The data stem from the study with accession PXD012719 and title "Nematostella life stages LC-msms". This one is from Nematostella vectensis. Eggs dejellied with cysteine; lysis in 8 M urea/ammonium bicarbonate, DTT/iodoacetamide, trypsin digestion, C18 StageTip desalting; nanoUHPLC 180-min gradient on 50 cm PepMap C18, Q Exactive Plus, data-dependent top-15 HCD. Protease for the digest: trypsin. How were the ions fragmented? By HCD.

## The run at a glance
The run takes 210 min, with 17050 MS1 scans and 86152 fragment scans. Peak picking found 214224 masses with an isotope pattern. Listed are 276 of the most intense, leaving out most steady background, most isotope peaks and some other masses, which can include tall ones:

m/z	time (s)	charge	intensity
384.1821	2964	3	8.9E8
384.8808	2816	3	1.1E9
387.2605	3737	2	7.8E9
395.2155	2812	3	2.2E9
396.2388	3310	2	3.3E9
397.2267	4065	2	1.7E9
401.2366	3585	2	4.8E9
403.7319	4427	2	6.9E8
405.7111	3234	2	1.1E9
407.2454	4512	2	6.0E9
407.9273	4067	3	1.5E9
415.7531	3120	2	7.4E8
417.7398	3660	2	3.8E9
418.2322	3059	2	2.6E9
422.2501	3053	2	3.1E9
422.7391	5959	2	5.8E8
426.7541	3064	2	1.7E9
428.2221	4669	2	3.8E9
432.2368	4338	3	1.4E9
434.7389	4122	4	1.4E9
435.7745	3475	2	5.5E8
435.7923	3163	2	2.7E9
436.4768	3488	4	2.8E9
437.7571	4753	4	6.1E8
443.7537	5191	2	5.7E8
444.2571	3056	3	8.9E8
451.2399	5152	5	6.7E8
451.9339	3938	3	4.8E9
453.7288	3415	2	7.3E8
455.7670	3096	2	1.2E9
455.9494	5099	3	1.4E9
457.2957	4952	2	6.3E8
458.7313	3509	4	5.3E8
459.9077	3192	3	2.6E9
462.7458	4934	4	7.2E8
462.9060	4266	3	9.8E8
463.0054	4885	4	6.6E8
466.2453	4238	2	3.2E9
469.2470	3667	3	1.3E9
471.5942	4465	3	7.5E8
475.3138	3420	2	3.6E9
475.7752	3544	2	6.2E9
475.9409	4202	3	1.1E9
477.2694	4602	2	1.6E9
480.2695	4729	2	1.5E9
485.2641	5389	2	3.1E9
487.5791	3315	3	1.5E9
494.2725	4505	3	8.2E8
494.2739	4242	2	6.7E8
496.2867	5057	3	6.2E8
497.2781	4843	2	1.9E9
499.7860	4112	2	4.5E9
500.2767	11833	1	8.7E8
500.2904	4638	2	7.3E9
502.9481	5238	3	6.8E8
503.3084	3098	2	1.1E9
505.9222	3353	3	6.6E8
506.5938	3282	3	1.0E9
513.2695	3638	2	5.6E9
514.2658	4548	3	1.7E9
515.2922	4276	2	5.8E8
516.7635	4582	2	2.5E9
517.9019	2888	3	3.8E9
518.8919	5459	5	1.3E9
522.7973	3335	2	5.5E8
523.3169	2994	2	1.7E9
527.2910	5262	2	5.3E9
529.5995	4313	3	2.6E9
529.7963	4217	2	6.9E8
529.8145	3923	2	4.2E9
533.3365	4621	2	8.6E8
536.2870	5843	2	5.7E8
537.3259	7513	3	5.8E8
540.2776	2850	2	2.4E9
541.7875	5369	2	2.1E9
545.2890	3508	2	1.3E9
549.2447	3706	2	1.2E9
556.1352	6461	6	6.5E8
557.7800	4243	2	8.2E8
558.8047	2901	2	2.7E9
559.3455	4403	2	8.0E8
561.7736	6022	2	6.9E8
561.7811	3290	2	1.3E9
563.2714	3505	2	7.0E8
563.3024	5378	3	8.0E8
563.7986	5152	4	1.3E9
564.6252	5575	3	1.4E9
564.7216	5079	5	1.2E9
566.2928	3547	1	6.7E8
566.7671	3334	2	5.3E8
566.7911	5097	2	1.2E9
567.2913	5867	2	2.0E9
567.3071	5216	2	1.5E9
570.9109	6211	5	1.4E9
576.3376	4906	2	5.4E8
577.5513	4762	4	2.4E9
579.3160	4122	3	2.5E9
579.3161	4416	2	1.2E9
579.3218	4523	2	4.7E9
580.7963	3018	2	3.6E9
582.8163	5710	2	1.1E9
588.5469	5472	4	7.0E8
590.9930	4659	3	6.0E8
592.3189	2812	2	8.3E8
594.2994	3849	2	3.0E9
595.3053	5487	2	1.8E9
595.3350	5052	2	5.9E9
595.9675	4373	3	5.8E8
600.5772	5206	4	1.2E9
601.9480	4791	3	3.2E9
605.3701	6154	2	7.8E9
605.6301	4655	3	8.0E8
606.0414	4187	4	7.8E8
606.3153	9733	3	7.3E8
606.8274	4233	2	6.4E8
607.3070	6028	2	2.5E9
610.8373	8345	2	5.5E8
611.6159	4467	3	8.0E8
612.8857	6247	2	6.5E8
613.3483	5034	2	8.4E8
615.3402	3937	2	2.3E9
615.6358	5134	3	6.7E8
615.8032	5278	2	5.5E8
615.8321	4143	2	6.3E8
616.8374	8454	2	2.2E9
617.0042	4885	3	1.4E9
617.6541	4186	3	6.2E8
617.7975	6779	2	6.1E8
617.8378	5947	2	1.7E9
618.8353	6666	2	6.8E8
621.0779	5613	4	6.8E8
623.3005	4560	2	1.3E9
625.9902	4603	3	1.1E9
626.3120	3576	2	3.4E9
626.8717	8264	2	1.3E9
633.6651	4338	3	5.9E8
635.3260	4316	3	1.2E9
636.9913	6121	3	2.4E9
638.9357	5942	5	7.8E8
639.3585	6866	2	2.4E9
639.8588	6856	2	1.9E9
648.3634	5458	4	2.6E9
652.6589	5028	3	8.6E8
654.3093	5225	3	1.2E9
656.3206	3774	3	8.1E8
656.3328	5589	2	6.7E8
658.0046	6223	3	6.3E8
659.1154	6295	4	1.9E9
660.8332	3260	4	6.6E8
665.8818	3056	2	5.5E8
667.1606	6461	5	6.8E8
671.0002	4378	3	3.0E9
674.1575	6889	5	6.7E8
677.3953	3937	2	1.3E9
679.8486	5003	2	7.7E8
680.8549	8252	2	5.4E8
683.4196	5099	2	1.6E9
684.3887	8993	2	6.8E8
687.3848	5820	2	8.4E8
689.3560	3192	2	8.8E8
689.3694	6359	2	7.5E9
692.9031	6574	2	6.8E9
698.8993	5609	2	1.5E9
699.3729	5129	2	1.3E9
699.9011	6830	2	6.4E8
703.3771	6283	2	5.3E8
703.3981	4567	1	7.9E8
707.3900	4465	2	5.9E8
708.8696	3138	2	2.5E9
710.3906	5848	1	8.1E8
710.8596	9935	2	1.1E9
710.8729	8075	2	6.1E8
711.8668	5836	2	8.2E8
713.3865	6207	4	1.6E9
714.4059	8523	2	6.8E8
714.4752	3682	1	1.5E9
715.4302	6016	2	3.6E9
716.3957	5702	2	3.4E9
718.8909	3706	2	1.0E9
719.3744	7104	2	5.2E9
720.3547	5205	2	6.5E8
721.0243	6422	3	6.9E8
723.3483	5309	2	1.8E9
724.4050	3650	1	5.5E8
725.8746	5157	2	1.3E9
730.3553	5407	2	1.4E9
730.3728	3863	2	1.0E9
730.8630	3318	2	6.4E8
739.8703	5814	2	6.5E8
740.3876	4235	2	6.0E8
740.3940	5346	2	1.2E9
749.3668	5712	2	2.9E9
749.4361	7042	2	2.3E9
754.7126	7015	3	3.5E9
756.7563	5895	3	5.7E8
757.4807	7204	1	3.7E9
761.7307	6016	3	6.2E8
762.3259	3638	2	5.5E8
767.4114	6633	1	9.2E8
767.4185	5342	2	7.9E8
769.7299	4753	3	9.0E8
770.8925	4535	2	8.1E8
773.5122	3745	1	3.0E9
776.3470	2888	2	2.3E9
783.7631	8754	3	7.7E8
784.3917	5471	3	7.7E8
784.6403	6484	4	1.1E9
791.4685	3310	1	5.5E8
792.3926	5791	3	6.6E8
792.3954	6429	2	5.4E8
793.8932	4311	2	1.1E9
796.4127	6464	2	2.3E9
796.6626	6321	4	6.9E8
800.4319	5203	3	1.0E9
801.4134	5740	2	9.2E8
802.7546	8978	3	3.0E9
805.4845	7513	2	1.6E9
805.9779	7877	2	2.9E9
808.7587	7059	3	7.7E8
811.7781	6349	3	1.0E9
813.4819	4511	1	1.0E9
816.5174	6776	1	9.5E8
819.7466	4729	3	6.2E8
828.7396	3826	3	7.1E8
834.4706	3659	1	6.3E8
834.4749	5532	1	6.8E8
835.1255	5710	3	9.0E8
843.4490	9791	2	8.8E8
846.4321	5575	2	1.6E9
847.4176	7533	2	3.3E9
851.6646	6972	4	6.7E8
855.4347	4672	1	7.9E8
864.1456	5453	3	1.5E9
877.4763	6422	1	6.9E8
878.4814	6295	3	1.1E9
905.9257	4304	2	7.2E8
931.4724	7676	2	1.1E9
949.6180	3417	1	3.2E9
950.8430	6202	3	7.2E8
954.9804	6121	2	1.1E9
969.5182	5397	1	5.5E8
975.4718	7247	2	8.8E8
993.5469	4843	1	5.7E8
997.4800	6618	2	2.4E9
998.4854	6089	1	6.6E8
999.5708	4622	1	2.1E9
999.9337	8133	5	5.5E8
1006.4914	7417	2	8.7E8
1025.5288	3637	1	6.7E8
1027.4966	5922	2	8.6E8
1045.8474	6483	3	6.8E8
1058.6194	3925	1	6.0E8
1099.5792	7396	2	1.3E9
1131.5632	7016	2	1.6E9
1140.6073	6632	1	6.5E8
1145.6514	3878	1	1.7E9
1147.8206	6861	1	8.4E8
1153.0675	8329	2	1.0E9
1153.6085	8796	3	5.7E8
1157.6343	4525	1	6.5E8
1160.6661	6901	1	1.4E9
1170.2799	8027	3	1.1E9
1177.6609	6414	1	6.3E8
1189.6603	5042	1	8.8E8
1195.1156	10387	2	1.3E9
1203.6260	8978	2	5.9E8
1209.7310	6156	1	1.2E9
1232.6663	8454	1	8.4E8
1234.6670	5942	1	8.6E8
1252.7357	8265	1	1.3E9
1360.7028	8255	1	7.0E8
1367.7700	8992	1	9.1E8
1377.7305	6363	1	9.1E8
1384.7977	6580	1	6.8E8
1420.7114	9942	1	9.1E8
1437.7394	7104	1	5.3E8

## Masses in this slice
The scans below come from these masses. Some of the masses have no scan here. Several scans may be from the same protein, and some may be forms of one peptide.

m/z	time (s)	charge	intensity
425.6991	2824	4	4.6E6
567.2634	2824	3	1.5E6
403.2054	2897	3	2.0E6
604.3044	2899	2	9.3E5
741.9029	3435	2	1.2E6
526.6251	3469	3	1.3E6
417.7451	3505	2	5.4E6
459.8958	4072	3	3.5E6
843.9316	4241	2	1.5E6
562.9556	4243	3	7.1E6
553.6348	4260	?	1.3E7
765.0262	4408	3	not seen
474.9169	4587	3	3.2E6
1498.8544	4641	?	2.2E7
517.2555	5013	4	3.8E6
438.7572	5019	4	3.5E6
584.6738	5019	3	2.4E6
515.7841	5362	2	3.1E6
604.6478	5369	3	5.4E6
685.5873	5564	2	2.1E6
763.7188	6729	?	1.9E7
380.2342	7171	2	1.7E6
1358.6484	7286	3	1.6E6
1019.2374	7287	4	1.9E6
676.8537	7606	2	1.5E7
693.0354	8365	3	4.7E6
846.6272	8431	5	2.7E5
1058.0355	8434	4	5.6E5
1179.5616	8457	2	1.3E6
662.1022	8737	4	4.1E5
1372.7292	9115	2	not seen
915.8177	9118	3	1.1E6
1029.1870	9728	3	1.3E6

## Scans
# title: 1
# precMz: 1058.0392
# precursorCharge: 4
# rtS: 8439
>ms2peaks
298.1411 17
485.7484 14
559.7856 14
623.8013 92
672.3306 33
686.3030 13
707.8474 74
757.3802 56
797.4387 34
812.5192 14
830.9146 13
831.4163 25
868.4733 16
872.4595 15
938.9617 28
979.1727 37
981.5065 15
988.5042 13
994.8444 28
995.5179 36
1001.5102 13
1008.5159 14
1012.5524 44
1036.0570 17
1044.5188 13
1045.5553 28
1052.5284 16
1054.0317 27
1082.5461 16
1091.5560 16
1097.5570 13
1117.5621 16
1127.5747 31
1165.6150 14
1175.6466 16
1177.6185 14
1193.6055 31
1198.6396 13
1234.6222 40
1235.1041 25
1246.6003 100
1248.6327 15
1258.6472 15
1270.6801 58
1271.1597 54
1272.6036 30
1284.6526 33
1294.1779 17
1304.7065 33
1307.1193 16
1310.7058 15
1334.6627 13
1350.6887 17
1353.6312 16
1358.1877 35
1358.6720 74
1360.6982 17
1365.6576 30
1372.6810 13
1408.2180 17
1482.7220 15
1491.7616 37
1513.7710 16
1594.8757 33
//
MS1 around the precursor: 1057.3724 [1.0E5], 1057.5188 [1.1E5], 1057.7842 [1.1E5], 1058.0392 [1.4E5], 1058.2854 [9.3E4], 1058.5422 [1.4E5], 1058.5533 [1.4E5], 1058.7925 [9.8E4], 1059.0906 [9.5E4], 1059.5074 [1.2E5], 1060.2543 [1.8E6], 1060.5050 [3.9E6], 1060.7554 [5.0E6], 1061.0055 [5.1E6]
Best match: HLDRPGFFFEPAVFTNVEDDMFIAKEESFGPVVIISK picked at isotope +1 (85%); or HLDRPGFFFEPAVFTN(+0.98)VEDDMFIAKEESFGPVVIISK (5%)
The 1 Da shift has two readings: isotope or deamidation.
Protein: 10-formyltetrahydrofolate dehydrogenase (NEMVEDRAFT_v1g200699, A7RQR3)
Annotated peaks (first sequence):
- b10+, 1246.60
- b10++, 623.80
- b12++, 707.85
- b13++, 757.38
- y27++, 1491.76
- y24++, 1358.19
- b11++, 672.33
- y23++, 1284.65
- y12+, 1304.71
- y20++, 1127.57
- y27+++, 994.84
- y19-H2O++, 1054.03
- b14++ iso1, 831.42
- internal EPA, 298.14
- b13+, 1513.77
- b18++, 1052.53
- b9+, 1117.56
- y11+, 1175.65
- y8+, 812.52
- b8++, 485.75
- b14++, 830.91

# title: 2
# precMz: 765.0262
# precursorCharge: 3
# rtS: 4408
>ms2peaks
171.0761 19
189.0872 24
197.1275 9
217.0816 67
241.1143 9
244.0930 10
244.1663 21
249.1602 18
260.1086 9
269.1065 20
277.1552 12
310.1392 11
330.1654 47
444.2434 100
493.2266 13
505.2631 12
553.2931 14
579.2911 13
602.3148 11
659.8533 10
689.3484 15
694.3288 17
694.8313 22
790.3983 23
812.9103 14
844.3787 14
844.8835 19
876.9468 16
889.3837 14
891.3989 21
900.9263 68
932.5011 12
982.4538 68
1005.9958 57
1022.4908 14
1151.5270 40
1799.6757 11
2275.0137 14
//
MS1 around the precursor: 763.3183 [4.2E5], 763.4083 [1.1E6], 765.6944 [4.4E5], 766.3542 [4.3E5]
Best match: TDIYINGEHVETMTSSAPAEK (99%)
Protein: Uncharacterized protein (NEMVEDRAFT_v1g162091, A7RRZ1)
Annotated peaks:
- y4+, 444.24
- y18++, 982.45
- y17++, 900.93
- b2+, 217.08
- b3+, 330.17
- y11+, 1151.53
- a2+, 189.09
- y8+, 790.40
- y13++ iso1, 694.83
- y16++ iso1, 844.88
- internal IY-CO, 249.16
- y13++, 694.33
- y7+, 689.35
- y10+, 1022.49
- b8-NH3+, 889.38
- y16++, 844.38
- b4+, 493.23
- internal DIYI, 505.26
- internal IY, 277.16
- y6+, 602.31

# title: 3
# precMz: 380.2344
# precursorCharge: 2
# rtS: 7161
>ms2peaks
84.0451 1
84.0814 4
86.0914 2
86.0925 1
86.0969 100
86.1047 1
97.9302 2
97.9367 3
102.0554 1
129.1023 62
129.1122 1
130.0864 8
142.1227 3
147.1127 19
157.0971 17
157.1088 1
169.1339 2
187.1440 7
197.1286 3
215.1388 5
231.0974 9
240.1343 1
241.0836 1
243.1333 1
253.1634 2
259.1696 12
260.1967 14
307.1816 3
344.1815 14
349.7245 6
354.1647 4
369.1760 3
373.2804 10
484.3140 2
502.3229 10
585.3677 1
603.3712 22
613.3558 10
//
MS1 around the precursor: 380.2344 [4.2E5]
Best match: VGETILK (35%); or VGTEILK (15%)
The peaks leave doubt about the order of one residue pair.
Protein: Uncharacterized protein (NEMVEDRAFT_v1g162091, A7RRZ1), if the peptide is right
Annotated peaks (first sequence):
- imm L/I, 86.10
- a2+, 129.10
- y5+, 603.37
- y1+, 147.11
- b2+, 157.10
- y2+, 260.20
- internal ETI, 344.18
- b6+, 613.36
- y3+, 373.28
- internal ET, 231.10
- y1-NH3+, 130.09
- internal TI-CO, 187.14
- internal TI, 215.14
- imm K-NH3, 84.08
- internal TI-H2O, 197.13
- b4-H2O+, 369.18
- imm E-H2O, 84.05
- imm E, 102.06

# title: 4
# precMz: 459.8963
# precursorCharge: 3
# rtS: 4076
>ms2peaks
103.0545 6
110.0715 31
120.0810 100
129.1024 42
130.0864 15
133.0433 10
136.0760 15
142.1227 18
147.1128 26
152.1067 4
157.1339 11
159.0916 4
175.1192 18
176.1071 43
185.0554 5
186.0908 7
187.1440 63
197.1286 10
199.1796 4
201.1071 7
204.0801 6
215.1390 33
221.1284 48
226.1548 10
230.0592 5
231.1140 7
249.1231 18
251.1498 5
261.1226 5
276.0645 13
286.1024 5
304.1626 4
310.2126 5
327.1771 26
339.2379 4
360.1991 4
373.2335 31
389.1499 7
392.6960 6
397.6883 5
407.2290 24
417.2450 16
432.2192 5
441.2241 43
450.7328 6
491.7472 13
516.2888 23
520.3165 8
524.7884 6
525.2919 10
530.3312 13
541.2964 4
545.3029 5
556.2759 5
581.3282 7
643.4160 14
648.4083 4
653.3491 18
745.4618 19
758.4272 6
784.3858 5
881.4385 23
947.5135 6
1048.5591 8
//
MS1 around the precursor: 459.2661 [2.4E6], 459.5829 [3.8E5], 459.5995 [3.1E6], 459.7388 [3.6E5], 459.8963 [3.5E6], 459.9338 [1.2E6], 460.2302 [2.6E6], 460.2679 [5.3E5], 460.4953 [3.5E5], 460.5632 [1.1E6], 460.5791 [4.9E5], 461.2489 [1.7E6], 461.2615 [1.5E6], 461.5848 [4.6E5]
Best match: FTFTPMHGVGQR (99%)
Protein: Phosphoglucomutase-2 (NEMVEDRAFT_v1g163252, A7RVP4)
Annotated peaks:
- imm F, 120.08
- a2+, 221.13
- y8++, 441.22
- imm H, 110.07
- y6++, 327.18
- y8+, 881.44
- y5+, 516.29
- b2+, 249.12
- y1+, 175.12
- y6+, 653.35
- y9++, 491.75
- b2-H2O+, 231.11
- y7++, 392.70
- y10-H2O++, 556.28
- y7+, 784.39
- y3+, 360.20

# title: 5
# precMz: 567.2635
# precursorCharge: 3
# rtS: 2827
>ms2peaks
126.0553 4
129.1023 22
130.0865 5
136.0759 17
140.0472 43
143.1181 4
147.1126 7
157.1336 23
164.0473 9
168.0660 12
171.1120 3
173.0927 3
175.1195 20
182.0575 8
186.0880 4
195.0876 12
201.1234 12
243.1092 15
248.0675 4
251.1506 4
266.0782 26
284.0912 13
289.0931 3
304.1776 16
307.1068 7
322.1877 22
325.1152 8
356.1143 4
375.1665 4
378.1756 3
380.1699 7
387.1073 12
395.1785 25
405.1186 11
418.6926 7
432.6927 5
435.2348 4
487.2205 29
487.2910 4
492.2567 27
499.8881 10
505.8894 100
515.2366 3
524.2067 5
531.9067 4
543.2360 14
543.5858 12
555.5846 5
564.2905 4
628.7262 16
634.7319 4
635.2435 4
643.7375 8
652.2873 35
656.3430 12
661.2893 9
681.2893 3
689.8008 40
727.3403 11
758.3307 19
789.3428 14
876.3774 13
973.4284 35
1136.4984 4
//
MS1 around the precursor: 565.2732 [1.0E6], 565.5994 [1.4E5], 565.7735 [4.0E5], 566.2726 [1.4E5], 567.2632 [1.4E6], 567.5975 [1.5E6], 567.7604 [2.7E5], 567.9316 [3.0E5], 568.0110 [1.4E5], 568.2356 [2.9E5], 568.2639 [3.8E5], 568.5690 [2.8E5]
Best match: ALHGGQYPSHC(+57.02)GPYR (99%)
Protein: Phosphoglucomutase-2 (NEMVEDRAFT_v1g163252, A7RVP4)
Annotated peaks:
- y13+++, 505.89
- y12++, 689.80
- y8+, 973.43
- y5+, 652.29
- y8++, 487.22
- y4+, 492.26
- y6++, 395.18
- a2+, 157.13
- b3+, 322.19
- y1+, 175.12
- y13++, 758.33
- imm Y, 136.08
- b3-H2O+, 304.18
- internal GGQ, 243.11
- y6+, 789.34
- y7+, 876.38
- y14+++, 543.59
- internal HG, 195.09
- y11++, 661.29
- internal HGGQ, 380.17
- b6+, 564.29
- internal GQ, 186.09
- internal LH, 251.15
- y3+, 435.23
- y9+, 1136.50
- y12-NH3++, 681.29

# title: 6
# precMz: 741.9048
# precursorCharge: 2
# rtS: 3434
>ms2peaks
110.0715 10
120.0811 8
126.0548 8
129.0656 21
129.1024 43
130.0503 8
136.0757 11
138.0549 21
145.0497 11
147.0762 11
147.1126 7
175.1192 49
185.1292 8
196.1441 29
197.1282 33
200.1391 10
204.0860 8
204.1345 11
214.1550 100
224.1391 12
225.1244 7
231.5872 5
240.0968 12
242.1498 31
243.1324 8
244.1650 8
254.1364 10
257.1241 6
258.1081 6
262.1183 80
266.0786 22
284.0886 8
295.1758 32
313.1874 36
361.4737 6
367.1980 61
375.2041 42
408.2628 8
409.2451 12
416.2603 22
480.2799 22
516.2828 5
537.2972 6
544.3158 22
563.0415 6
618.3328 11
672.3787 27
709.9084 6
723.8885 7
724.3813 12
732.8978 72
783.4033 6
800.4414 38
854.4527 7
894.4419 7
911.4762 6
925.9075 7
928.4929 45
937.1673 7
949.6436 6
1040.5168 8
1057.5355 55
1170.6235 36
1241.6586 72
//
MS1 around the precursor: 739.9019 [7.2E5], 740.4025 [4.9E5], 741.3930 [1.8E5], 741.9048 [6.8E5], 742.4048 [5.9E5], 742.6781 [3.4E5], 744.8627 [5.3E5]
Best match: QIALEQQQQQLR (99%)
Protein: Hepatocyte growth factor-regulated tyrosine kinase substrate helical domain-containing protein (NEMVEDRAFT_v1g202369, A7RUJ3)
Annotated peaks:
- a2+, 214.16
- precursor-H2O++, 732.90
- y10+, 1241.66
- y8+, 1057.54
- y1+, 175.12
- y7+, 928.49
- y6+, 800.44
- b3+, 313.19
- y9+, 1170.62
- b3-H2O+, 295.18
- b2+, 242.15
- y5+, 672.38
- y4+, 544.32
- y3+, 416.26
- internal EQ-H2O, 240.10
- b2-H2O+, 224.14
- b4-NH3+, 409.25
- internal LE, 243.13
- internal IA, 185.13
- b4-H2O+, 408.26
- y8-NH3+, 1040.52
- b2-NH3+, 225.12
- y7-NH3+, 911.48
- y6-NH3+, 783.40
- internal QQ, 257.12
- b5-H2O+, 537.30
- internal EQ, 258.11

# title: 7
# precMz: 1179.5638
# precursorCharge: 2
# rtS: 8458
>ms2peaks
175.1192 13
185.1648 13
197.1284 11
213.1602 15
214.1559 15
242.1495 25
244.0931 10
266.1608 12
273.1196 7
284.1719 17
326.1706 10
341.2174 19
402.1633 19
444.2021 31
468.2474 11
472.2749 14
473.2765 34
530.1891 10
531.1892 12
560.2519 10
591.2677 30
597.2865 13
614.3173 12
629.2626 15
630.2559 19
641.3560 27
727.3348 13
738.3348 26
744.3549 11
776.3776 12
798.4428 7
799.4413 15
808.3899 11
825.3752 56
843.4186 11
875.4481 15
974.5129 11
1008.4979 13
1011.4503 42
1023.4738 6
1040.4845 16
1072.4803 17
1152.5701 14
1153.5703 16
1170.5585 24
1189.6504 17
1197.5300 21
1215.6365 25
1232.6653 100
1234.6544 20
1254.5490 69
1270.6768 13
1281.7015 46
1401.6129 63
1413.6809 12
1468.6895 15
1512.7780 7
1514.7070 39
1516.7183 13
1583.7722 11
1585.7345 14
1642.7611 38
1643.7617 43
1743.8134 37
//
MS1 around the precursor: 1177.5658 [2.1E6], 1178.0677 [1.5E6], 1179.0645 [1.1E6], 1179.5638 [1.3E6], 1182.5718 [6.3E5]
Best match: VLTGNETGALFGWWSFFC(+57.02)HK picked at isotope +1 (99%)
Protein: Phosphoglucomutase-2 (NEMVEDRAFT_v1g163252, A7RVP4)
Annotated peaks:
- y9+, 1254.55
- y10+, 1401.61
- y6+, 825.38
- y13+ iso1, 1643.76
- y7+, 1011.45
- y11+, 1514.71
- y13+, 1642.76
- y14+, 1743.81
- y3+, 444.20
- y4+, 591.27
- y5+, 738.33
- internal GAL, 242.15
- precursor-NH3++, 1170.56
- y8+, 1197.53
- internal TGNE, 402.16
- y2+, 284.17
- b2+, 213.16
- y12+, 1585.73
- a2+, 185.16
- b6-NH3+, 597.29
- b6+, 614.32
- y2-H2O+, 266.16
- b5-NH3+, 468.25
- b9+, 843.42
- internal NE, 244.09
- internal TGN, 273.12

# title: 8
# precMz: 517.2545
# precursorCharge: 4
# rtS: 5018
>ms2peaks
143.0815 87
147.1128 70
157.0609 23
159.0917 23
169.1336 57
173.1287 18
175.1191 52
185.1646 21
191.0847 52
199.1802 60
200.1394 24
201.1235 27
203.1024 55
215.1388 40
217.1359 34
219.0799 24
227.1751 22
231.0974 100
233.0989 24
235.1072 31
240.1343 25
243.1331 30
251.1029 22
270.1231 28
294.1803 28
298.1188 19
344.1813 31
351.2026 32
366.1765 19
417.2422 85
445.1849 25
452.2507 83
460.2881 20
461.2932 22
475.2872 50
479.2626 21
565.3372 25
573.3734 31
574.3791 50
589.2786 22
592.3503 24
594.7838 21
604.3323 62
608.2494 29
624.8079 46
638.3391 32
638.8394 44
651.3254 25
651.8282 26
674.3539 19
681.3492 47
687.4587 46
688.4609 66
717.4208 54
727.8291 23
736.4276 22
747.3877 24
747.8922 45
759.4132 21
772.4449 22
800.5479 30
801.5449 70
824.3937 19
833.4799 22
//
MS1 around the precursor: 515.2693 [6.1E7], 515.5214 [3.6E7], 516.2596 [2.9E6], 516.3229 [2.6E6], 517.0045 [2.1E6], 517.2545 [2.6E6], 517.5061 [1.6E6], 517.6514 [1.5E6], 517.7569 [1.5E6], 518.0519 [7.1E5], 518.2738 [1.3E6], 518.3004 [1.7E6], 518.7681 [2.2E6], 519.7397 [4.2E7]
Best match: SMAKEEGFKFDETLTGFK picked at isotope +1 (90%)
Protein: Phosphoglucomutase-2 (NEMVEDRAFT_v1g163252, A7RVP4)
Annotated peaks:
- y4+, 452.25
- y1+, 147.11
- a2+, 191.08
- y3+, 351.20
- y2+, 294.18
- y5+, 565.34
- b2+, 219.08
- y14++, 824.39

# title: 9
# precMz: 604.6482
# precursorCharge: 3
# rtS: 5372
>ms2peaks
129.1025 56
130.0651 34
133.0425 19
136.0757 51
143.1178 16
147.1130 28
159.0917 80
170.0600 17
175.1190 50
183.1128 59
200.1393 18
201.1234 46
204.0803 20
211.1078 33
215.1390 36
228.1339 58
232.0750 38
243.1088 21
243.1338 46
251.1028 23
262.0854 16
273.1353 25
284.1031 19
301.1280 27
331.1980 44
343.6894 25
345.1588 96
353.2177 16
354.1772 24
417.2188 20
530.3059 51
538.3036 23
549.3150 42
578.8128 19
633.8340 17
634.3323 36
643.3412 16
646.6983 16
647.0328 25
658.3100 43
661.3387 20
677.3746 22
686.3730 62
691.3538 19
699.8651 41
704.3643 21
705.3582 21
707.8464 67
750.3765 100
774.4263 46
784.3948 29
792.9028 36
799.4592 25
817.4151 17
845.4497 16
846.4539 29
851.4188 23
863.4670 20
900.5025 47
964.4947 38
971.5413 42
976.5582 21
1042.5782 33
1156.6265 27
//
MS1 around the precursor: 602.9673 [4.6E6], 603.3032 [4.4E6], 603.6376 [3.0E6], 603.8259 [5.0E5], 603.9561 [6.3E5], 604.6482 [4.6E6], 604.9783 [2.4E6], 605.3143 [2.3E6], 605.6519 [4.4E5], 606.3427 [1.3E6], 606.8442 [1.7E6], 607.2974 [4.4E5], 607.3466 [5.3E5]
Best match: INWNQNAATLHNFIR (99%)
Protein: 10-formyltetrahydrofolate dehydrogenase (NEMVEDRAFT_v1g200699, A7RQR3)
Annotated peaks:
- imm W, 159.09
- y5+, 686.37
- b2+, 228.13
- y1+, 175.12
- y7+, 900.50
- y4+, 549.32
- y8+, 971.54
- y12++, 699.87
- y11-NH3++, 634.33
- y13++, 792.90
- b2-NH3+, 211.11
- y9+, 1042.58
- y13-NH3++, 784.39
- y10+, 1156.63
- y5++, 343.69
- y6+, 799.46
- y10++, 578.81
- y12-NH3++, 691.35
- a2+, 200.14
- y11-H2O++, 633.83

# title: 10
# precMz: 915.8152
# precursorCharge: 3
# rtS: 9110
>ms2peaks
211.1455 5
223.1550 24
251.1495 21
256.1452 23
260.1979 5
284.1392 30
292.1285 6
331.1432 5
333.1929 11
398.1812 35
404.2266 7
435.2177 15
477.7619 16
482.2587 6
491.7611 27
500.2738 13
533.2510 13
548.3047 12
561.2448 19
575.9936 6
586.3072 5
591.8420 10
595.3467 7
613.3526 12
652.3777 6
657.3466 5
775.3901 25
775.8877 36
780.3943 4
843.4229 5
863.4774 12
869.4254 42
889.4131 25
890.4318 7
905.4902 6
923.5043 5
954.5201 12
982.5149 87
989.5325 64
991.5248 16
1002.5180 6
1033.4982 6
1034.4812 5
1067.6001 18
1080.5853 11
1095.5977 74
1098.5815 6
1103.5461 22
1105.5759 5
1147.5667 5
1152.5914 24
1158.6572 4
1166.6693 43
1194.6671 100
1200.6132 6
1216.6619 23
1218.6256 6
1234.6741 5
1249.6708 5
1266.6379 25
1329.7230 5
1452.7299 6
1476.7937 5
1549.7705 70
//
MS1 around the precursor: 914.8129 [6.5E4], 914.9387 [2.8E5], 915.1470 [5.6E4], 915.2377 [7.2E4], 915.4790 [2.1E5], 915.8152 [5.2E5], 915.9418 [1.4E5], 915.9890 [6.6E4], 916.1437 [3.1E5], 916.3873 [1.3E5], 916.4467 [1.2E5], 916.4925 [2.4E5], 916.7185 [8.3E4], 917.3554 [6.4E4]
Best match: REPIGVC(+57.02)GLIVPWNYPLMMLAWK picked at isotope +2 (99%)
Protein: 10-formyltetrahydrofolate dehydrogenase (NEMVEDRAFT_v1g200699, A7RQR3)
Annotated peaks:
- b11+, 1194.67
- b9+, 982.51
- b10+, 1095.60
- y12+, 1549.77
- y8+, 989.53
- a11+, 1166.67
- b8+, 869.43
- y12++ iso1, 775.89
- internal PWN, 398.18
- internal PW, 284.14
- b9++, 491.76
- y12++, 775.39
- y10+, 1266.64
- y9+, 1152.59
- internal PW-CO, 256.15
- internal PWNY, 561.24
- a10+, 1067.60
- b8++, 435.22
- b10++, 548.30
- a9+, 954.52
- y2+, 333.19
- y3+, 404.23
- b6+, 652.38
- y11+, 1452.73
- internal PLMML, 586.31
- internal C(+57.02)GL, 331.14
- internal PLMMLA, 657.35
- internal PI, 211.15

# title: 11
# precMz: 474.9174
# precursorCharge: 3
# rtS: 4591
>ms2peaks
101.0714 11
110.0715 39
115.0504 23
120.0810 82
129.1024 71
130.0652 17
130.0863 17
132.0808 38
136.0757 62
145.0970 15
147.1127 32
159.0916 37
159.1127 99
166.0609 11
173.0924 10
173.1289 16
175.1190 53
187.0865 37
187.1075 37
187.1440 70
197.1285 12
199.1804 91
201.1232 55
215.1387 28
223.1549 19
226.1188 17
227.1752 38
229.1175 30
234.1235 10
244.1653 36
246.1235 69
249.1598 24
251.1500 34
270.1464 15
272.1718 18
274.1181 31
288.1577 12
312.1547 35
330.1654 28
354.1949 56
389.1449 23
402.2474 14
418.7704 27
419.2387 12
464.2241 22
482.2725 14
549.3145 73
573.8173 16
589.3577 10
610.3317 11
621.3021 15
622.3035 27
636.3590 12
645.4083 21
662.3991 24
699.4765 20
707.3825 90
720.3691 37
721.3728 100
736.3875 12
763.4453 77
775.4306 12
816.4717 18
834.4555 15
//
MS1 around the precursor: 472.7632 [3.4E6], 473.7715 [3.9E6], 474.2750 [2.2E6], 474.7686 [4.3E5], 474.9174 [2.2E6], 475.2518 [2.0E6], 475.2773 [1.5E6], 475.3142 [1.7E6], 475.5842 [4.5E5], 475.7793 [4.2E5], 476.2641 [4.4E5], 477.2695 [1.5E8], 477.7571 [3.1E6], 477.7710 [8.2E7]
Best match: SWDLTLPQTHPK (99%)
Protein: Phosphoglucomutase-2 (NEMVEDRAFT_v1g163252, A7RVP4)
Annotated peaks:
- y6+, 707.38
- y1-H2O+, 129.10
- a2+, 246.12
- y6++, 354.19
- imm H, 110.07
- imm W, 159.09
- y2+, 244.17
- internal DLT-H2O, 312.15
- y1+, 147.11
- b2+, 274.12
- internal DLT, 330.17
- b3+, 389.14
- internal PQTH, 464.22
- y1-NH3+, 130.09
- y4+, 482.27
- y5+, 610.33
- imm Q, 101.07

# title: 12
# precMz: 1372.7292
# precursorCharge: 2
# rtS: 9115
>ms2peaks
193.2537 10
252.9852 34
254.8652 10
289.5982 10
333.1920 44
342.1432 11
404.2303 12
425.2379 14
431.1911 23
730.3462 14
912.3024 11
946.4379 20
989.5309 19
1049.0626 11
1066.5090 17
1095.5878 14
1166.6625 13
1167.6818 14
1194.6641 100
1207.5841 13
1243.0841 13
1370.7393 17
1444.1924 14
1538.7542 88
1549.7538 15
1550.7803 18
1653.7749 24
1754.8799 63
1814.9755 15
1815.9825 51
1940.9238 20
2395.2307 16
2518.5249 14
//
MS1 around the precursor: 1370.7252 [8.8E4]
Best match: REPIGVC(+57.02)GLIVPWNYPLMMLAWK picked at isotope +1 (60%)
Protein: 10-formyltetrahydrofolate dehydrogenase (NEMVEDRAFT_v1g200699, A7RQR3), if the peptide is right
Annotated peaks:
- b11+, 1194.66
- b15+, 1754.88
- y2+, 333.19
- y8+, 989.53
- y12+, 1549.75
- b10+, 1095.59
- a11+, 1166.66
- y3+, 404.23

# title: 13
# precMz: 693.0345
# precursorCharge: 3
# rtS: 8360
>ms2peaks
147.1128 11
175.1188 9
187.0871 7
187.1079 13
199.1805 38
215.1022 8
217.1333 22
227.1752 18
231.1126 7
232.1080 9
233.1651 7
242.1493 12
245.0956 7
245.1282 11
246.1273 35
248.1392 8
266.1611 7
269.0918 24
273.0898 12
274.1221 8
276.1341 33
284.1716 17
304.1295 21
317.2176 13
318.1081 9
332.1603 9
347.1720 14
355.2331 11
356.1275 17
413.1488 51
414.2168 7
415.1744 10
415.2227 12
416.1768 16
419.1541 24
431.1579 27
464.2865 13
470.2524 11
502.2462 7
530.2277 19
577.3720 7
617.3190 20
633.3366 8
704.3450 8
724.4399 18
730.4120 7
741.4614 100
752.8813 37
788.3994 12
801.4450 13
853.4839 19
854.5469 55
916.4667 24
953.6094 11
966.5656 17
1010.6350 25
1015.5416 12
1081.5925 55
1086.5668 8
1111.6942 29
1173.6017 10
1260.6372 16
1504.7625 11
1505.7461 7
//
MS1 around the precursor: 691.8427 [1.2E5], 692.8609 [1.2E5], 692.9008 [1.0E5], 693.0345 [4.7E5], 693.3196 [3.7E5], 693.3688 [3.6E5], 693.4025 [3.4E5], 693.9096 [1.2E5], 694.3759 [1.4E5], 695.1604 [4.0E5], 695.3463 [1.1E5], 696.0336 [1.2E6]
Best match: ILQFAPFSSAVDAIFWHK (99%)
Protein: Ubiquitin-like modifier-activating enzyme ATG7 (NEMVEDRAFT_v1g30771, A7RFZ1)
Annotated peaks:
- a2+, 199.18
- y13++, 752.88
- y7+, 916.47
- y4+, 617.32
- b2+, 227.18
- y2+, 284.17
- y11+, 1260.64
- internal QFA, 347.17
- y6+, 801.45
- y8+, 1015.54
- y14++, 788.40
- y13+, 1504.76
- b3+, 355.23
- y1+, 147.11
- y3+, 470.25
- y10+, 1173.60
- internal PFS, 332.16
- y9+, 1086.57
- y2-H2O+, 266.16
- y5+, 730.41

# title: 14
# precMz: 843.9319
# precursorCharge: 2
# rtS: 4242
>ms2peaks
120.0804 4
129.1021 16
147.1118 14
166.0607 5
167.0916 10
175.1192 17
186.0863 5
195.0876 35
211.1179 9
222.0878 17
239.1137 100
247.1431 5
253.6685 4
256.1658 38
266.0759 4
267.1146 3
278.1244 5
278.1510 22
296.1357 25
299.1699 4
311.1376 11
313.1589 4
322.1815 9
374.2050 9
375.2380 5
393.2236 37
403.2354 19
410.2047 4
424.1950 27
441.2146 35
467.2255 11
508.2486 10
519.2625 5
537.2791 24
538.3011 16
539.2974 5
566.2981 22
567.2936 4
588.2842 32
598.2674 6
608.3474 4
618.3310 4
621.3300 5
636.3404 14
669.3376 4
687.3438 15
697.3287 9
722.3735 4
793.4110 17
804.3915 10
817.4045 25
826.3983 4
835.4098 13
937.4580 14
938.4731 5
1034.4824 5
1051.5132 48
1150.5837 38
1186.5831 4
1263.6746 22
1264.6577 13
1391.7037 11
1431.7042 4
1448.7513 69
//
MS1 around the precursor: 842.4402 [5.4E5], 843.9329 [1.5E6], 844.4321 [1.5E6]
Best match: THGQLVNTNTIDAFR (99%)
Protein: Ubiquitin-like modifier-activating enzyme ATG7 (NEMVEDRAFT_v1g30771, A7RFZ1)
Annotated peaks:
- b2+, 239.11
- y13+, 1448.75
- y9+, 1051.51
- y10+, 1150.58
- y3+, 393.22
- internal HG, 195.09
- b4+, 424.20
- b3+, 296.14
- b5+, 537.28
- y11+, 1263.67
- y14++, 793.41
- y1+, 175.12
- y8+, 937.46
- b6+, 636.34
- precursor-NH3++, 835.41
- y12+, 1391.70
- internal HG-CO, 167.09
- y4+, 508.25
- y2+, 322.18
- a2+, 211.12
- internal GQ, 186.09
- y5+, 621.33
- b3-H2O+, 278.12
- y9-NH3+, 1034.48
- b5-H2O+, 519.26
- y7-NH3++, 410.20
- y10-NH3++, 567.29
- y6+, 722.37
- b6-H2O+, 618.33
- imm F, 120.08
- internal GQL, 299.17
- y13-NH3+, 1431.70
- a6+, 608.35

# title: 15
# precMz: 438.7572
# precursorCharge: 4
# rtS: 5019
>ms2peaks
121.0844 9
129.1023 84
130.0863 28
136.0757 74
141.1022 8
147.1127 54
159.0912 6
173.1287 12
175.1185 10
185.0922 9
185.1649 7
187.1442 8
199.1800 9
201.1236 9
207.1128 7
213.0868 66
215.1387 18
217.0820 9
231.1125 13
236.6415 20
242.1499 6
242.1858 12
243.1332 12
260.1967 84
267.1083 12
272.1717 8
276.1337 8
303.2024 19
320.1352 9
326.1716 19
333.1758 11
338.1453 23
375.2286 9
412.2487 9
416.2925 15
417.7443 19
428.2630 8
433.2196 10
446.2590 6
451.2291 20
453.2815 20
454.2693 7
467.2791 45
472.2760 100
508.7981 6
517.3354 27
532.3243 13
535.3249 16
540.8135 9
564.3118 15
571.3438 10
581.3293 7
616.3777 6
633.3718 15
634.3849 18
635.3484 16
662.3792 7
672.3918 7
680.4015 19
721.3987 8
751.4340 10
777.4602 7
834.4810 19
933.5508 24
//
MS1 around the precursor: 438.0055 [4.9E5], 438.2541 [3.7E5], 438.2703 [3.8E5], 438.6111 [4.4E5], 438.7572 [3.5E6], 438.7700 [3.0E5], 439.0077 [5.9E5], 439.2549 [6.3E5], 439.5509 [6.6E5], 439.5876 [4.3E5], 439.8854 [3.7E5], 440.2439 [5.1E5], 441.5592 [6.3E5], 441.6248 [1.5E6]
Best match: IKGHEIVGVFTVPDIK (99%)
Protein: 10-formyltetrahydrofolate dehydrogenase (NEMVEDRAFT_v1g200699, A7RQR3)
Annotated peaks:
- y4+, 472.28
- y2+, 260.20
- y1-H2O+, 129.10
- y1+, 147.11
- b9++, 467.28
- y1-NH3+, 130.09
- b9+, 933.55
- y4++, 236.64
- b8+, 834.48
- internal PDI, 326.17
- b8++, 417.74
- b2+, 242.19
- y5+, 571.34
- b10++, 540.81
- b3-H2O++, 141.10
- y4-H2O+, 454.27
- y6+, 672.39
- b7+, 777.46

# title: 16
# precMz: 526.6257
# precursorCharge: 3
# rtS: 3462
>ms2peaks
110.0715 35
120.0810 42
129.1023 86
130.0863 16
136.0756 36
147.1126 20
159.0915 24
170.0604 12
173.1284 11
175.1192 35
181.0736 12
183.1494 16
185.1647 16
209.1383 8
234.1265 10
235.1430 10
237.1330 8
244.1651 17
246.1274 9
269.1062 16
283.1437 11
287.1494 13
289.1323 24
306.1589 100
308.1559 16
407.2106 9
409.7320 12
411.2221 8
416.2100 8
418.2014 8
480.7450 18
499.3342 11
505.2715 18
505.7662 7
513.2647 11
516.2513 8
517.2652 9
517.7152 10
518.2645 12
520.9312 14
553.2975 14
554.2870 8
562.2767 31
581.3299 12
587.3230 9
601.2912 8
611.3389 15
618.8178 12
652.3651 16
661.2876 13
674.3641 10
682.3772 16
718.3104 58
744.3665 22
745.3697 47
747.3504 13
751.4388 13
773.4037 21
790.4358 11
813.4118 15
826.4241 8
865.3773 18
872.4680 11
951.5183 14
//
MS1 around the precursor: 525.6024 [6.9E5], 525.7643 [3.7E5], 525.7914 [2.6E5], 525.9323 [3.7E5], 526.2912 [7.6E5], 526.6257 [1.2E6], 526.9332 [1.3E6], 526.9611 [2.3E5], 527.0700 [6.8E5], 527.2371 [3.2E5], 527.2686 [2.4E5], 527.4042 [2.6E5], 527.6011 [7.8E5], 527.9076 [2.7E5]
Best match: TKGEPIAEVVDKYK picked at isotope +1 (99%)
Protein: 10-formyltetrahydrofolate dehydrogenase (NEMVEDRAFT_v1g200699, A7RQR3)
Annotated peaks:
- y1-H2O+, 129.10
- imm Y, 136.08
- y1+, 147.11
- y5+, 652.37
- y1-NH3+, 130.09
- y8+, 951.52
- y4+, 553.30
- y6+, 751.44
- y10++, 581.33
- b5+, 513.26
- y12++, 674.36
- b4+, 416.21
- b8+, 826.42

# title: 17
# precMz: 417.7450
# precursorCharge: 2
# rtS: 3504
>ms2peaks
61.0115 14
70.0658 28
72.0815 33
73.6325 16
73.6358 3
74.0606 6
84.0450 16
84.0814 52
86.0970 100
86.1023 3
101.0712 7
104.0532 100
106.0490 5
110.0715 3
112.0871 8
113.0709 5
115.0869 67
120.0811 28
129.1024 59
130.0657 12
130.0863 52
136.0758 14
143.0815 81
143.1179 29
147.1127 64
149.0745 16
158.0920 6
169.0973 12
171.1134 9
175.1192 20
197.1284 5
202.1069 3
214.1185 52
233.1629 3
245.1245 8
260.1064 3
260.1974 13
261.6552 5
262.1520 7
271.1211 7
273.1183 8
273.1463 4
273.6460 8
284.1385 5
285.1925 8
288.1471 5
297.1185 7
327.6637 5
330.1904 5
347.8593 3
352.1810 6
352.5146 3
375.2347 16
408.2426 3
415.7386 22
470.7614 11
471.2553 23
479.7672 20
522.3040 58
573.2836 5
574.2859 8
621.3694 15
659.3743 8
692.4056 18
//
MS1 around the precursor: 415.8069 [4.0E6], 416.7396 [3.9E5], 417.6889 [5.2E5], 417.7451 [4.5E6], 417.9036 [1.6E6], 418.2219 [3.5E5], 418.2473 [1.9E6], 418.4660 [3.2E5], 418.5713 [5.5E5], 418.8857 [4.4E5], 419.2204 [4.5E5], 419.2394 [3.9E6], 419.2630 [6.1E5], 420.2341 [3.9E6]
Best match: AAAVFLSR (99%)
Protein: Phosphoglucomutase-2 (NEMVEDRAFT_v1g163252, A7RVP4)
Annotated peaks:
- imm L/I, 86.10
- b2+, 143.08
- a2+, 115.09
- y4+, 522.30
- b3+, 214.12
- imm V, 72.08
- internal AV-CO, 143.12
- imm F, 120.08
- y1+, 175.12
- y6+, 692.41
- y3+, 375.23
- y5+, 621.37
- internal AV, 171.11
- imm R-NH3, 112.09
- y2-NH3+, 245.12
- y2+, 262.15
- y1-NH3+, 158.09
- y4++, 261.66

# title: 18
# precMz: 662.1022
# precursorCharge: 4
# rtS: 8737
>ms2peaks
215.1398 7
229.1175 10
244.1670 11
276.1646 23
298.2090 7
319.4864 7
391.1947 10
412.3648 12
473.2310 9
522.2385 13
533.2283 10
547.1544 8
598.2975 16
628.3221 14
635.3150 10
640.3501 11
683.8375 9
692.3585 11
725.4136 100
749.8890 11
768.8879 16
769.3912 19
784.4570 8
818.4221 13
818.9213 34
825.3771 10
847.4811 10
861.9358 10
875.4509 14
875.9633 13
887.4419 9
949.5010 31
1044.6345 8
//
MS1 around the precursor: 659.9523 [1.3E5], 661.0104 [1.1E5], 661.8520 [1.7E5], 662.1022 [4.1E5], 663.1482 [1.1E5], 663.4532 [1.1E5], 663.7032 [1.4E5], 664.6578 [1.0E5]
Best match: DVTRLEQLIESHDVIFLLMDTR picked at isotope +2 (90%)
Protein: Ubiquitin-like modifier-activating enzyme ATG7 (NEMVEDRAFT_v1g30771, A7RFZ1)
Annotated peaks:
- b14++ iso1, 818.92
- y2+, 276.16
- b13++ iso1, 769.39
- b13++, 768.89
- y4+, 522.24
- b14++, 818.42
- y3+, 391.19
- y5+, 635.32

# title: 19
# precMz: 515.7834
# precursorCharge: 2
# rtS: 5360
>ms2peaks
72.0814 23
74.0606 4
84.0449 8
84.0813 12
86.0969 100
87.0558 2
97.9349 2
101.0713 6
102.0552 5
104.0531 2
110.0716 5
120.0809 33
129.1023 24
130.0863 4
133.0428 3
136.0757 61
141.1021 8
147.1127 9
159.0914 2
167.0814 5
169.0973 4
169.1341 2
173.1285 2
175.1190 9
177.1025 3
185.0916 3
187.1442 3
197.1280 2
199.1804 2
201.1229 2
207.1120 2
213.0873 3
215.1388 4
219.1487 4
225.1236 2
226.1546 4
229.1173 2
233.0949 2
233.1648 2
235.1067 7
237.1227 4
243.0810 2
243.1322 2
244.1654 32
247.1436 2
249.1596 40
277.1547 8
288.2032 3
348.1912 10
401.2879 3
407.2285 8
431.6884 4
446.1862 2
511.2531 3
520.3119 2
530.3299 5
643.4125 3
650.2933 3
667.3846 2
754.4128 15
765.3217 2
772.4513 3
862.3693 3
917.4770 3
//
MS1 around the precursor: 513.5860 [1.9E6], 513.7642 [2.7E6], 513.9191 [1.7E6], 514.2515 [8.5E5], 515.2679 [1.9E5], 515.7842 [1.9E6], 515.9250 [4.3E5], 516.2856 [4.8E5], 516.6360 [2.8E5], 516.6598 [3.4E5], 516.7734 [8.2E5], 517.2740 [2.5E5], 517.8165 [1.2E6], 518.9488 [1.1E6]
Best match: LYSFLYPK (99%)
Protein: Uncharacterized protein (NEMVEDRAFT_v1g162091, A7RRZ1)
Annotated peaks:
- imm L/I, 86.10
- imm Y, 136.08
- a2+, 249.16
- imm F, 120.08
- y2+, 244.17
- y1-H2O+, 129.10
- y6+, 754.41
- imm K-NH3, 84.08
- internal SFL, 348.19
- y1+, 147.11
- b2+, 277.15
- y3+, 407.23
- internal SF, 235.11
- y1-NH3+, 130.09
- y2-H2O+, 226.15
- y7+, 917.48
- b4+, 511.25
- y4+, 520.31
- internal SF-CO, 207.11
- y5+, 667.38
Likely interfering peptide: EMELELIR (2+), giving y1+ 175.12, y2+ 288.20, y3+ 401.29, y4+ 530.33, y5+ 643.41, y6+ 772.45

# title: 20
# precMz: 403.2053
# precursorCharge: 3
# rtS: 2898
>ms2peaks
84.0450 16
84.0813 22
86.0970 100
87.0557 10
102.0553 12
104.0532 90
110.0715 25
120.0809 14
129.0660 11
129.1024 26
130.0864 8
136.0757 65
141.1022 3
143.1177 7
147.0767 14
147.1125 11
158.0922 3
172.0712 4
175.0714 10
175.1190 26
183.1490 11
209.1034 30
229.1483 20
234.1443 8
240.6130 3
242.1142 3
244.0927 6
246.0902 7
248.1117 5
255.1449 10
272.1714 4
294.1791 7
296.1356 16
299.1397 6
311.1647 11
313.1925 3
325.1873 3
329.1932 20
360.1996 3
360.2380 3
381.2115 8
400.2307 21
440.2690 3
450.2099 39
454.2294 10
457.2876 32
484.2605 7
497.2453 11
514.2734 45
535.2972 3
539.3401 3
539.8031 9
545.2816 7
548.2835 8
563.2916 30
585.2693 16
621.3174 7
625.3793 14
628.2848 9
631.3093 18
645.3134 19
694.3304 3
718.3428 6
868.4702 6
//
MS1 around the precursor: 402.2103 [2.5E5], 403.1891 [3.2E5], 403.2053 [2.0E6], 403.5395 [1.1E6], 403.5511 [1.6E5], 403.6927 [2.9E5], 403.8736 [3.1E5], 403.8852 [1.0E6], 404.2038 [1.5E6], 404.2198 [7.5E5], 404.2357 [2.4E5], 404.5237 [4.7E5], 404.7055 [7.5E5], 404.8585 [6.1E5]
Best match: HASPGIMNAGPR (99%)
Protein: Uncharacterized protein (NEMVEDRAFT_v1g162091, A7RRZ1)
Annotated peaks:
- imm L/I, 86.10
- imm M, 104.05
- y5+, 514.27
- b5+, 450.21
- b6+, 563.29
- b2+, 209.10
- y1+, 175.12
- imm H, 110.07
- y4+, 400.23
- y3+, 329.19
- y6+, 645.31
- b3+, 296.14
- internal AG, 129.07
- y5-NH3+, 497.25
- imm N, 87.06
- y2-NH3+, 255.14
- y6-NH3+, 628.28
- internal MN, 246.09
- b6-H2O+, 545.28
- y2+, 272.17
- b7+, 694.33
- a6+, 535.30
- y1-NH3+, 158.09
- internal SPG, 242.11

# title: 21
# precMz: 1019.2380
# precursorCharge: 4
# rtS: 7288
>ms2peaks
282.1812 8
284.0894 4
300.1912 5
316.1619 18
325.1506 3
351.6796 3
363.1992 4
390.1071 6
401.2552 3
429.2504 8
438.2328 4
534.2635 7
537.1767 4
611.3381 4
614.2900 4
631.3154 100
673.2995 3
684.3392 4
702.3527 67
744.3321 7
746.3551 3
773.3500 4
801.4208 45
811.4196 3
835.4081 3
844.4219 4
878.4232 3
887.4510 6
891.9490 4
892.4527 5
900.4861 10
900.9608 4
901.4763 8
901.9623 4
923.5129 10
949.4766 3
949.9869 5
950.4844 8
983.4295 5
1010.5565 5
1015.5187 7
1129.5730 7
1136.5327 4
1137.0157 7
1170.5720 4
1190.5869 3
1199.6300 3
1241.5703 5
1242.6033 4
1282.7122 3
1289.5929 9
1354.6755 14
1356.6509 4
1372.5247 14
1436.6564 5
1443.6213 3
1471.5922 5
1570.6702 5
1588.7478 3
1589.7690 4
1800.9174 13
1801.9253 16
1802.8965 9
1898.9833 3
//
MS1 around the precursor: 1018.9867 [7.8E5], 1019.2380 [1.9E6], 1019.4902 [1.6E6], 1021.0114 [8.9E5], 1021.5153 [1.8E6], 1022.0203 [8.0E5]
Best match: VLSFPSC(+57.02)SPSKPDLTALPGTSLGC(+57.02)YFC(+57.02)NDVVAPGNSTR picked at isotope +2 (90%)
Protein: Ubiquitin-like modifier-activating enzyme ATG7 (NEMVEDRAFT_v1g30771, A7RFZ1)
Annotated peaks:
- y6+, 631.32
- y7+, 702.35
- y8+, 801.42
- y6++, 316.16
- b17+ iso1, 1801.93
- b17+, 1800.92
- y9+, 900.49
- y12+, 1289.59
- b4-H2O+, 429.25
- b3-H2O+, 282.18
- y5+, 534.26
- y10+, 1015.52
- internal C(+57.02)ND, 390.11
- y13+, 1436.66
- b3+, 300.19
- b17-NH3++, 892.45
- y3+, 363.20
- internal FC(+57.02)ND, 537.18
- b17-H2O++, 891.95
- y6-NH3+, 614.29
- internal PDLTAL, 611.34
- b16++, 844.42
- b17++, 900.96
- y7-H2O+, 684.34
- y30-H2O++, 1588.75
- b11+, 1190.59
- y7++, 351.68
- b16-H2O++, 835.41

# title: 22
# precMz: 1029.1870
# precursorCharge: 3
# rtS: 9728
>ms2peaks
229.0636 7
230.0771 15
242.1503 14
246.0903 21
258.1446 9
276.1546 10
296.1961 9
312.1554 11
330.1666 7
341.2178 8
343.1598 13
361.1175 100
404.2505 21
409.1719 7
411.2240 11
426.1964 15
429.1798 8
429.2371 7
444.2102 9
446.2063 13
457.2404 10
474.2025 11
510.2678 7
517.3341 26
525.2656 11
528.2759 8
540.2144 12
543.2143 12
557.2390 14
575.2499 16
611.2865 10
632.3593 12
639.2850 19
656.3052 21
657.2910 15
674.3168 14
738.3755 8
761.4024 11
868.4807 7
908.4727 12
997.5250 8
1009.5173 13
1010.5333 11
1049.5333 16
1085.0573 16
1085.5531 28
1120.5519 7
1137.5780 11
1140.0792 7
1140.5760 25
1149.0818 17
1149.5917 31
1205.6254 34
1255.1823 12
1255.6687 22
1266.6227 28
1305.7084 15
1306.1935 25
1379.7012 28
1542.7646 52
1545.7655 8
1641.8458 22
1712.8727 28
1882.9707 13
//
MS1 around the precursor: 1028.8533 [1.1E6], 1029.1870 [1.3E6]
Best match: MNDLTVIQASQGLAVYLEQTFEDIKEK picked at isotope +2 (85%); or MNDLTVIQ(+0.98)ASQGLAVYLEQTFEDIKEK picked at isotope +1 (10%)
The 1 Da shift has two readings: isotope or deamidation.
Protein: Phosphoglucomutase-2 (NEMVEDRAFT_v1g163252, A7RVP4)
Annotated peaks (first sequence):
- b3+, 361.12
- y12+, 1542.76
- y21++, 1205.63
- y20++ iso1, 1149.59
- y10+, 1266.62
- y11+, 1379.70
- y19++ iso1, 1085.55
- y14+, 1712.87
- y4+, 517.33
- y20-NH3++, 1140.58
- y13+, 1641.85
- y3+, 404.25
- b2+, 246.09
- b6-H2O+, 656.31
- y20++, 1149.08
- y18++, 1049.53
- y19++, 1085.06
- b5+, 575.25
- internal ND, 230.08
- b6-NH3+, 657.29
- internal IQ, 242.15
- b5-H2O+, 557.24
- b6+, 674.32
- internal NDL, 343.16
- y8+, 1009.52
- y16+, 1882.97
- a4+, 446.21
- y7+, 908.47
- y5+, 632.36
- internal DLT-H2O, 312.16
- b4+, 474.20
- y6+, 761.40
- y9+, 1137.58
- y2+, 276.15
- y2-H2O+, 258.14
- internal NDLT, 444.21
- internal VIQ, 341.22
- y9-NH3+, 1120.55
- internal DLT, 330.17
- b2-NH3+, 229.06
- internal DLTV, 429.24
- y20-H2O++, 1140.08

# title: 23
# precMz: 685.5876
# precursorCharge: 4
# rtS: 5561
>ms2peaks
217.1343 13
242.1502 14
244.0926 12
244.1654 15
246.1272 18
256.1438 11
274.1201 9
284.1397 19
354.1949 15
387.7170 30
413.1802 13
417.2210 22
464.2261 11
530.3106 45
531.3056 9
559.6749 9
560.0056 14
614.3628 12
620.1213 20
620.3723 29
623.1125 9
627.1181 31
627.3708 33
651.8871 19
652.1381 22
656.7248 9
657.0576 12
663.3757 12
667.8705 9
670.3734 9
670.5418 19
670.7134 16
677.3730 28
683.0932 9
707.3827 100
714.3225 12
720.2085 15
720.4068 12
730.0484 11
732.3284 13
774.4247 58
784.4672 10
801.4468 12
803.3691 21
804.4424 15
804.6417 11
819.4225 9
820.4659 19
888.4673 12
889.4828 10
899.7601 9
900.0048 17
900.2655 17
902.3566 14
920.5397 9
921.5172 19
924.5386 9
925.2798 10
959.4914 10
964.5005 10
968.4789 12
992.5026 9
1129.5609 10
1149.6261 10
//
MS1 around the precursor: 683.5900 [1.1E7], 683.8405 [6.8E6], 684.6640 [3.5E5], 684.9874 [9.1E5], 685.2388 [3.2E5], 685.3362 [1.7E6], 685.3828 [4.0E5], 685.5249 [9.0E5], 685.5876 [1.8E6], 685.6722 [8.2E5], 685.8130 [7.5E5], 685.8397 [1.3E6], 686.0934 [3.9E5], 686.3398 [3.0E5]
Best match: C(+57.02)IKENSAPWETSWDLTLPQTHPK picked at isotope +1 (90%)
Protein: Phosphoglucomutase-2 (NEMVEDRAFT_v1g163252, A7RVP4)
Annotated peaks:
- y6+, 707.38
- b7+, 803.37
- y7+, 820.47
- y8+, 921.52
- a2+, 246.13
- y2+, 244.17
- y6++, 354.19
- b6+, 732.33
- internal PWE, 413.18
- y16++, 968.48
- b6-H2O+, 714.32
- internal PQTH, 464.23
- y10+, 1149.63
- b2+, 274.12

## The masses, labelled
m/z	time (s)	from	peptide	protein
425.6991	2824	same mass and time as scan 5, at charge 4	ALHGGQYPSHC(+57.02)GPYR	Phosphoglucomutase-2 (A7RVP4)
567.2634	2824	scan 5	ALHGGQYPSHC(+57.02)GPYR	Phosphoglucomutase-2 (A7RVP4)
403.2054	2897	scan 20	HASPGIMNAGPR	Uncharacterized protein (A7RRZ1)
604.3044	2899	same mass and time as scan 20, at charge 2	HASPGIMNAGPR	Uncharacterized protein (A7RRZ1)
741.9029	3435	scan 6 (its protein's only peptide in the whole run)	QIALEQQQQQLR	Hepatocyte growth factor-regulated tyrosine kinase substrate helical domain-containing protein (A7RUJ3) (rests on one peptide)
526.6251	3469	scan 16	TKGEPIAEVVDKYK picked at isotope +1	10-formyltetrahydrofolate dehydrogenase (A7RQR3)
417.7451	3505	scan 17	AAAVFLSR	Phosphoglucomutase-2 (A7RVP4)
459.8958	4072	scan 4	FTFTPMHGVGQR	Phosphoglucomutase-2 (A7RVP4)
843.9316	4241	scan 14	THGQLVNTNTIDAFR	Ubiquitin-like modifier-activating enzyme ATG7 (A7RFZ1)
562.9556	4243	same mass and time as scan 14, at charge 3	THGQLVNTNTIDAFR	Ubiquitin-like modifier-activating enzyme ATG7 (A7RFZ1)
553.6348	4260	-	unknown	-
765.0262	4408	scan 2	TDIYINGEHVETMTSSAPAEK	Uncharacterized protein (A7RRZ1)
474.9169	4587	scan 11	SWDLTLPQTHPK	Phosphoglucomutase-2 (A7RVP4)
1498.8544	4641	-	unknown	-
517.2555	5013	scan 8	SMAKEEGFKFDETLTGFK picked at isotope +1	Phosphoglucomutase-2 (A7RVP4)
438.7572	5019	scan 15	IKGHEIVGVFTVPDIK	10-formyltetrahydrofolate dehydrogenase (A7RQR3)
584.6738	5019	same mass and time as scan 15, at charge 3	IKGHEIVGVFTVPDIK	10-formyltetrahydrofolate dehydrogenase (A7RQR3)
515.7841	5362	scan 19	LYSFLYPK	Uncharacterized protein (A7RRZ1)
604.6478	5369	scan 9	INWNQNAATLHNFIR	10-formyltetrahydrofolate dehydrogenase (A7RQR3)
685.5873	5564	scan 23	C(+57.02)IKENSAPWETSWDLTLPQTHPK picked at isotope +1	Phosphoglucomutase-2 (A7RVP4)
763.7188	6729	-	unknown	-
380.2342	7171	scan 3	VGETILK (only a guess)	Uncharacterized protein (A7RRZ1), if the peptide is right
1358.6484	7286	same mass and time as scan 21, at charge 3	VLSFPSC(+57.02)SPSKPDLTALPGTSLGC(+57.02)YFC(+57.02)NDVVAPGNSTR picked at isotope +2	Ubiquitin-like modifier-activating enzyme ATG7 (A7RFZ1)
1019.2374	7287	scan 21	VLSFPSC(+57.02)SPSKPDLTALPGTSLGC(+57.02)YFC(+57.02)NDVVAPGNSTR picked at isotope +2	Ubiquitin-like modifier-activating enzyme ATG7 (A7RFZ1)
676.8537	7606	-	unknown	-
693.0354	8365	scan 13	ILQFAPFSSAVDAIFWHK	Ubiquitin-like modifier-activating enzyme ATG7 (A7RFZ1)
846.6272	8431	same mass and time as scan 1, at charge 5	HLDRPGFFFEPAVFTNVEDDMFIAKEESFGPVVIISK picked at isotope +1	10-formyltetrahydrofolate dehydrogenase (A7RQR3)
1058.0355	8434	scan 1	HLDRPGFFFEPAVFTNVEDDMFIAKEESFGPVVIISK picked at isotope +1	10-formyltetrahydrofolate dehydrogenase (A7RQR3)
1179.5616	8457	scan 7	VLTGNETGALFGWWSFFC(+57.02)HK picked at isotope +1	Phosphoglucomutase-2 (A7RVP4)
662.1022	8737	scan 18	DVTRLEQLIESHDVIFLLMDTR picked at isotope +2	Ubiquitin-like modifier-activating enzyme ATG7 (A7RFZ1)
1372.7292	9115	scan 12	REPIGVC(+57.02)GLIVPWNYPLMMLAWK picked at isotope +1 (uncertain)	10-formyltetrahydrofolate dehydrogenase (A7RQR3), if the peptide is right
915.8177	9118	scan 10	REPIGVC(+57.02)GLIVPWNYPLMMLAWK picked at isotope +2	10-formyltetrahydrofolate dehydrogenase (A7RQR3)
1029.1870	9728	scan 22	MNDLTVIQASQGLAVYLEQTFEDIKEK picked at isotope +2	Phosphoglucomutase-2 (A7RVP4)

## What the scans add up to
- Scans 1, 9, 10, 15 and 16: 5 peptides of 10-formyltetrahydrofolate dehydrogenase (NEMVEDRAFT_v1g200699, A7RQR3). These scans cover residues 24-39, 64-77, 215-229, 533-555 and 750-786 of its 874 residues. Scan 12 may belong here too.
- Scans 2, 19 and 20: 3 peptides of Uncharacterized protein (NEMVEDRAFT_v1g162091, A7RRZ1). These scans cover residues 196-207, 257-264 and 269-289 of its 411 residues. Scan 3 may belong here too.
- Scans 4, 5, 7, 8, 11, 17, 22 and 23: 8 peptides of Phosphoglucomutase-2 (NEMVEDRAFT_v1g163252, A7RVP4). These scans cover residues 75-101, 120-127, 191-213, 246-257, 337-356, 382-399 and 495-509 of its 612 residues.
- Scans 13, 14, 18 and 21: 4 peptides of Ubiquitin-like modifier-activating enzyme ATG7 (NEMVEDRAFT_v1g30771, A7RFZ1). These scans cover residues 13-30, 83-97, 458-479 and 515-552 of its 667 residues.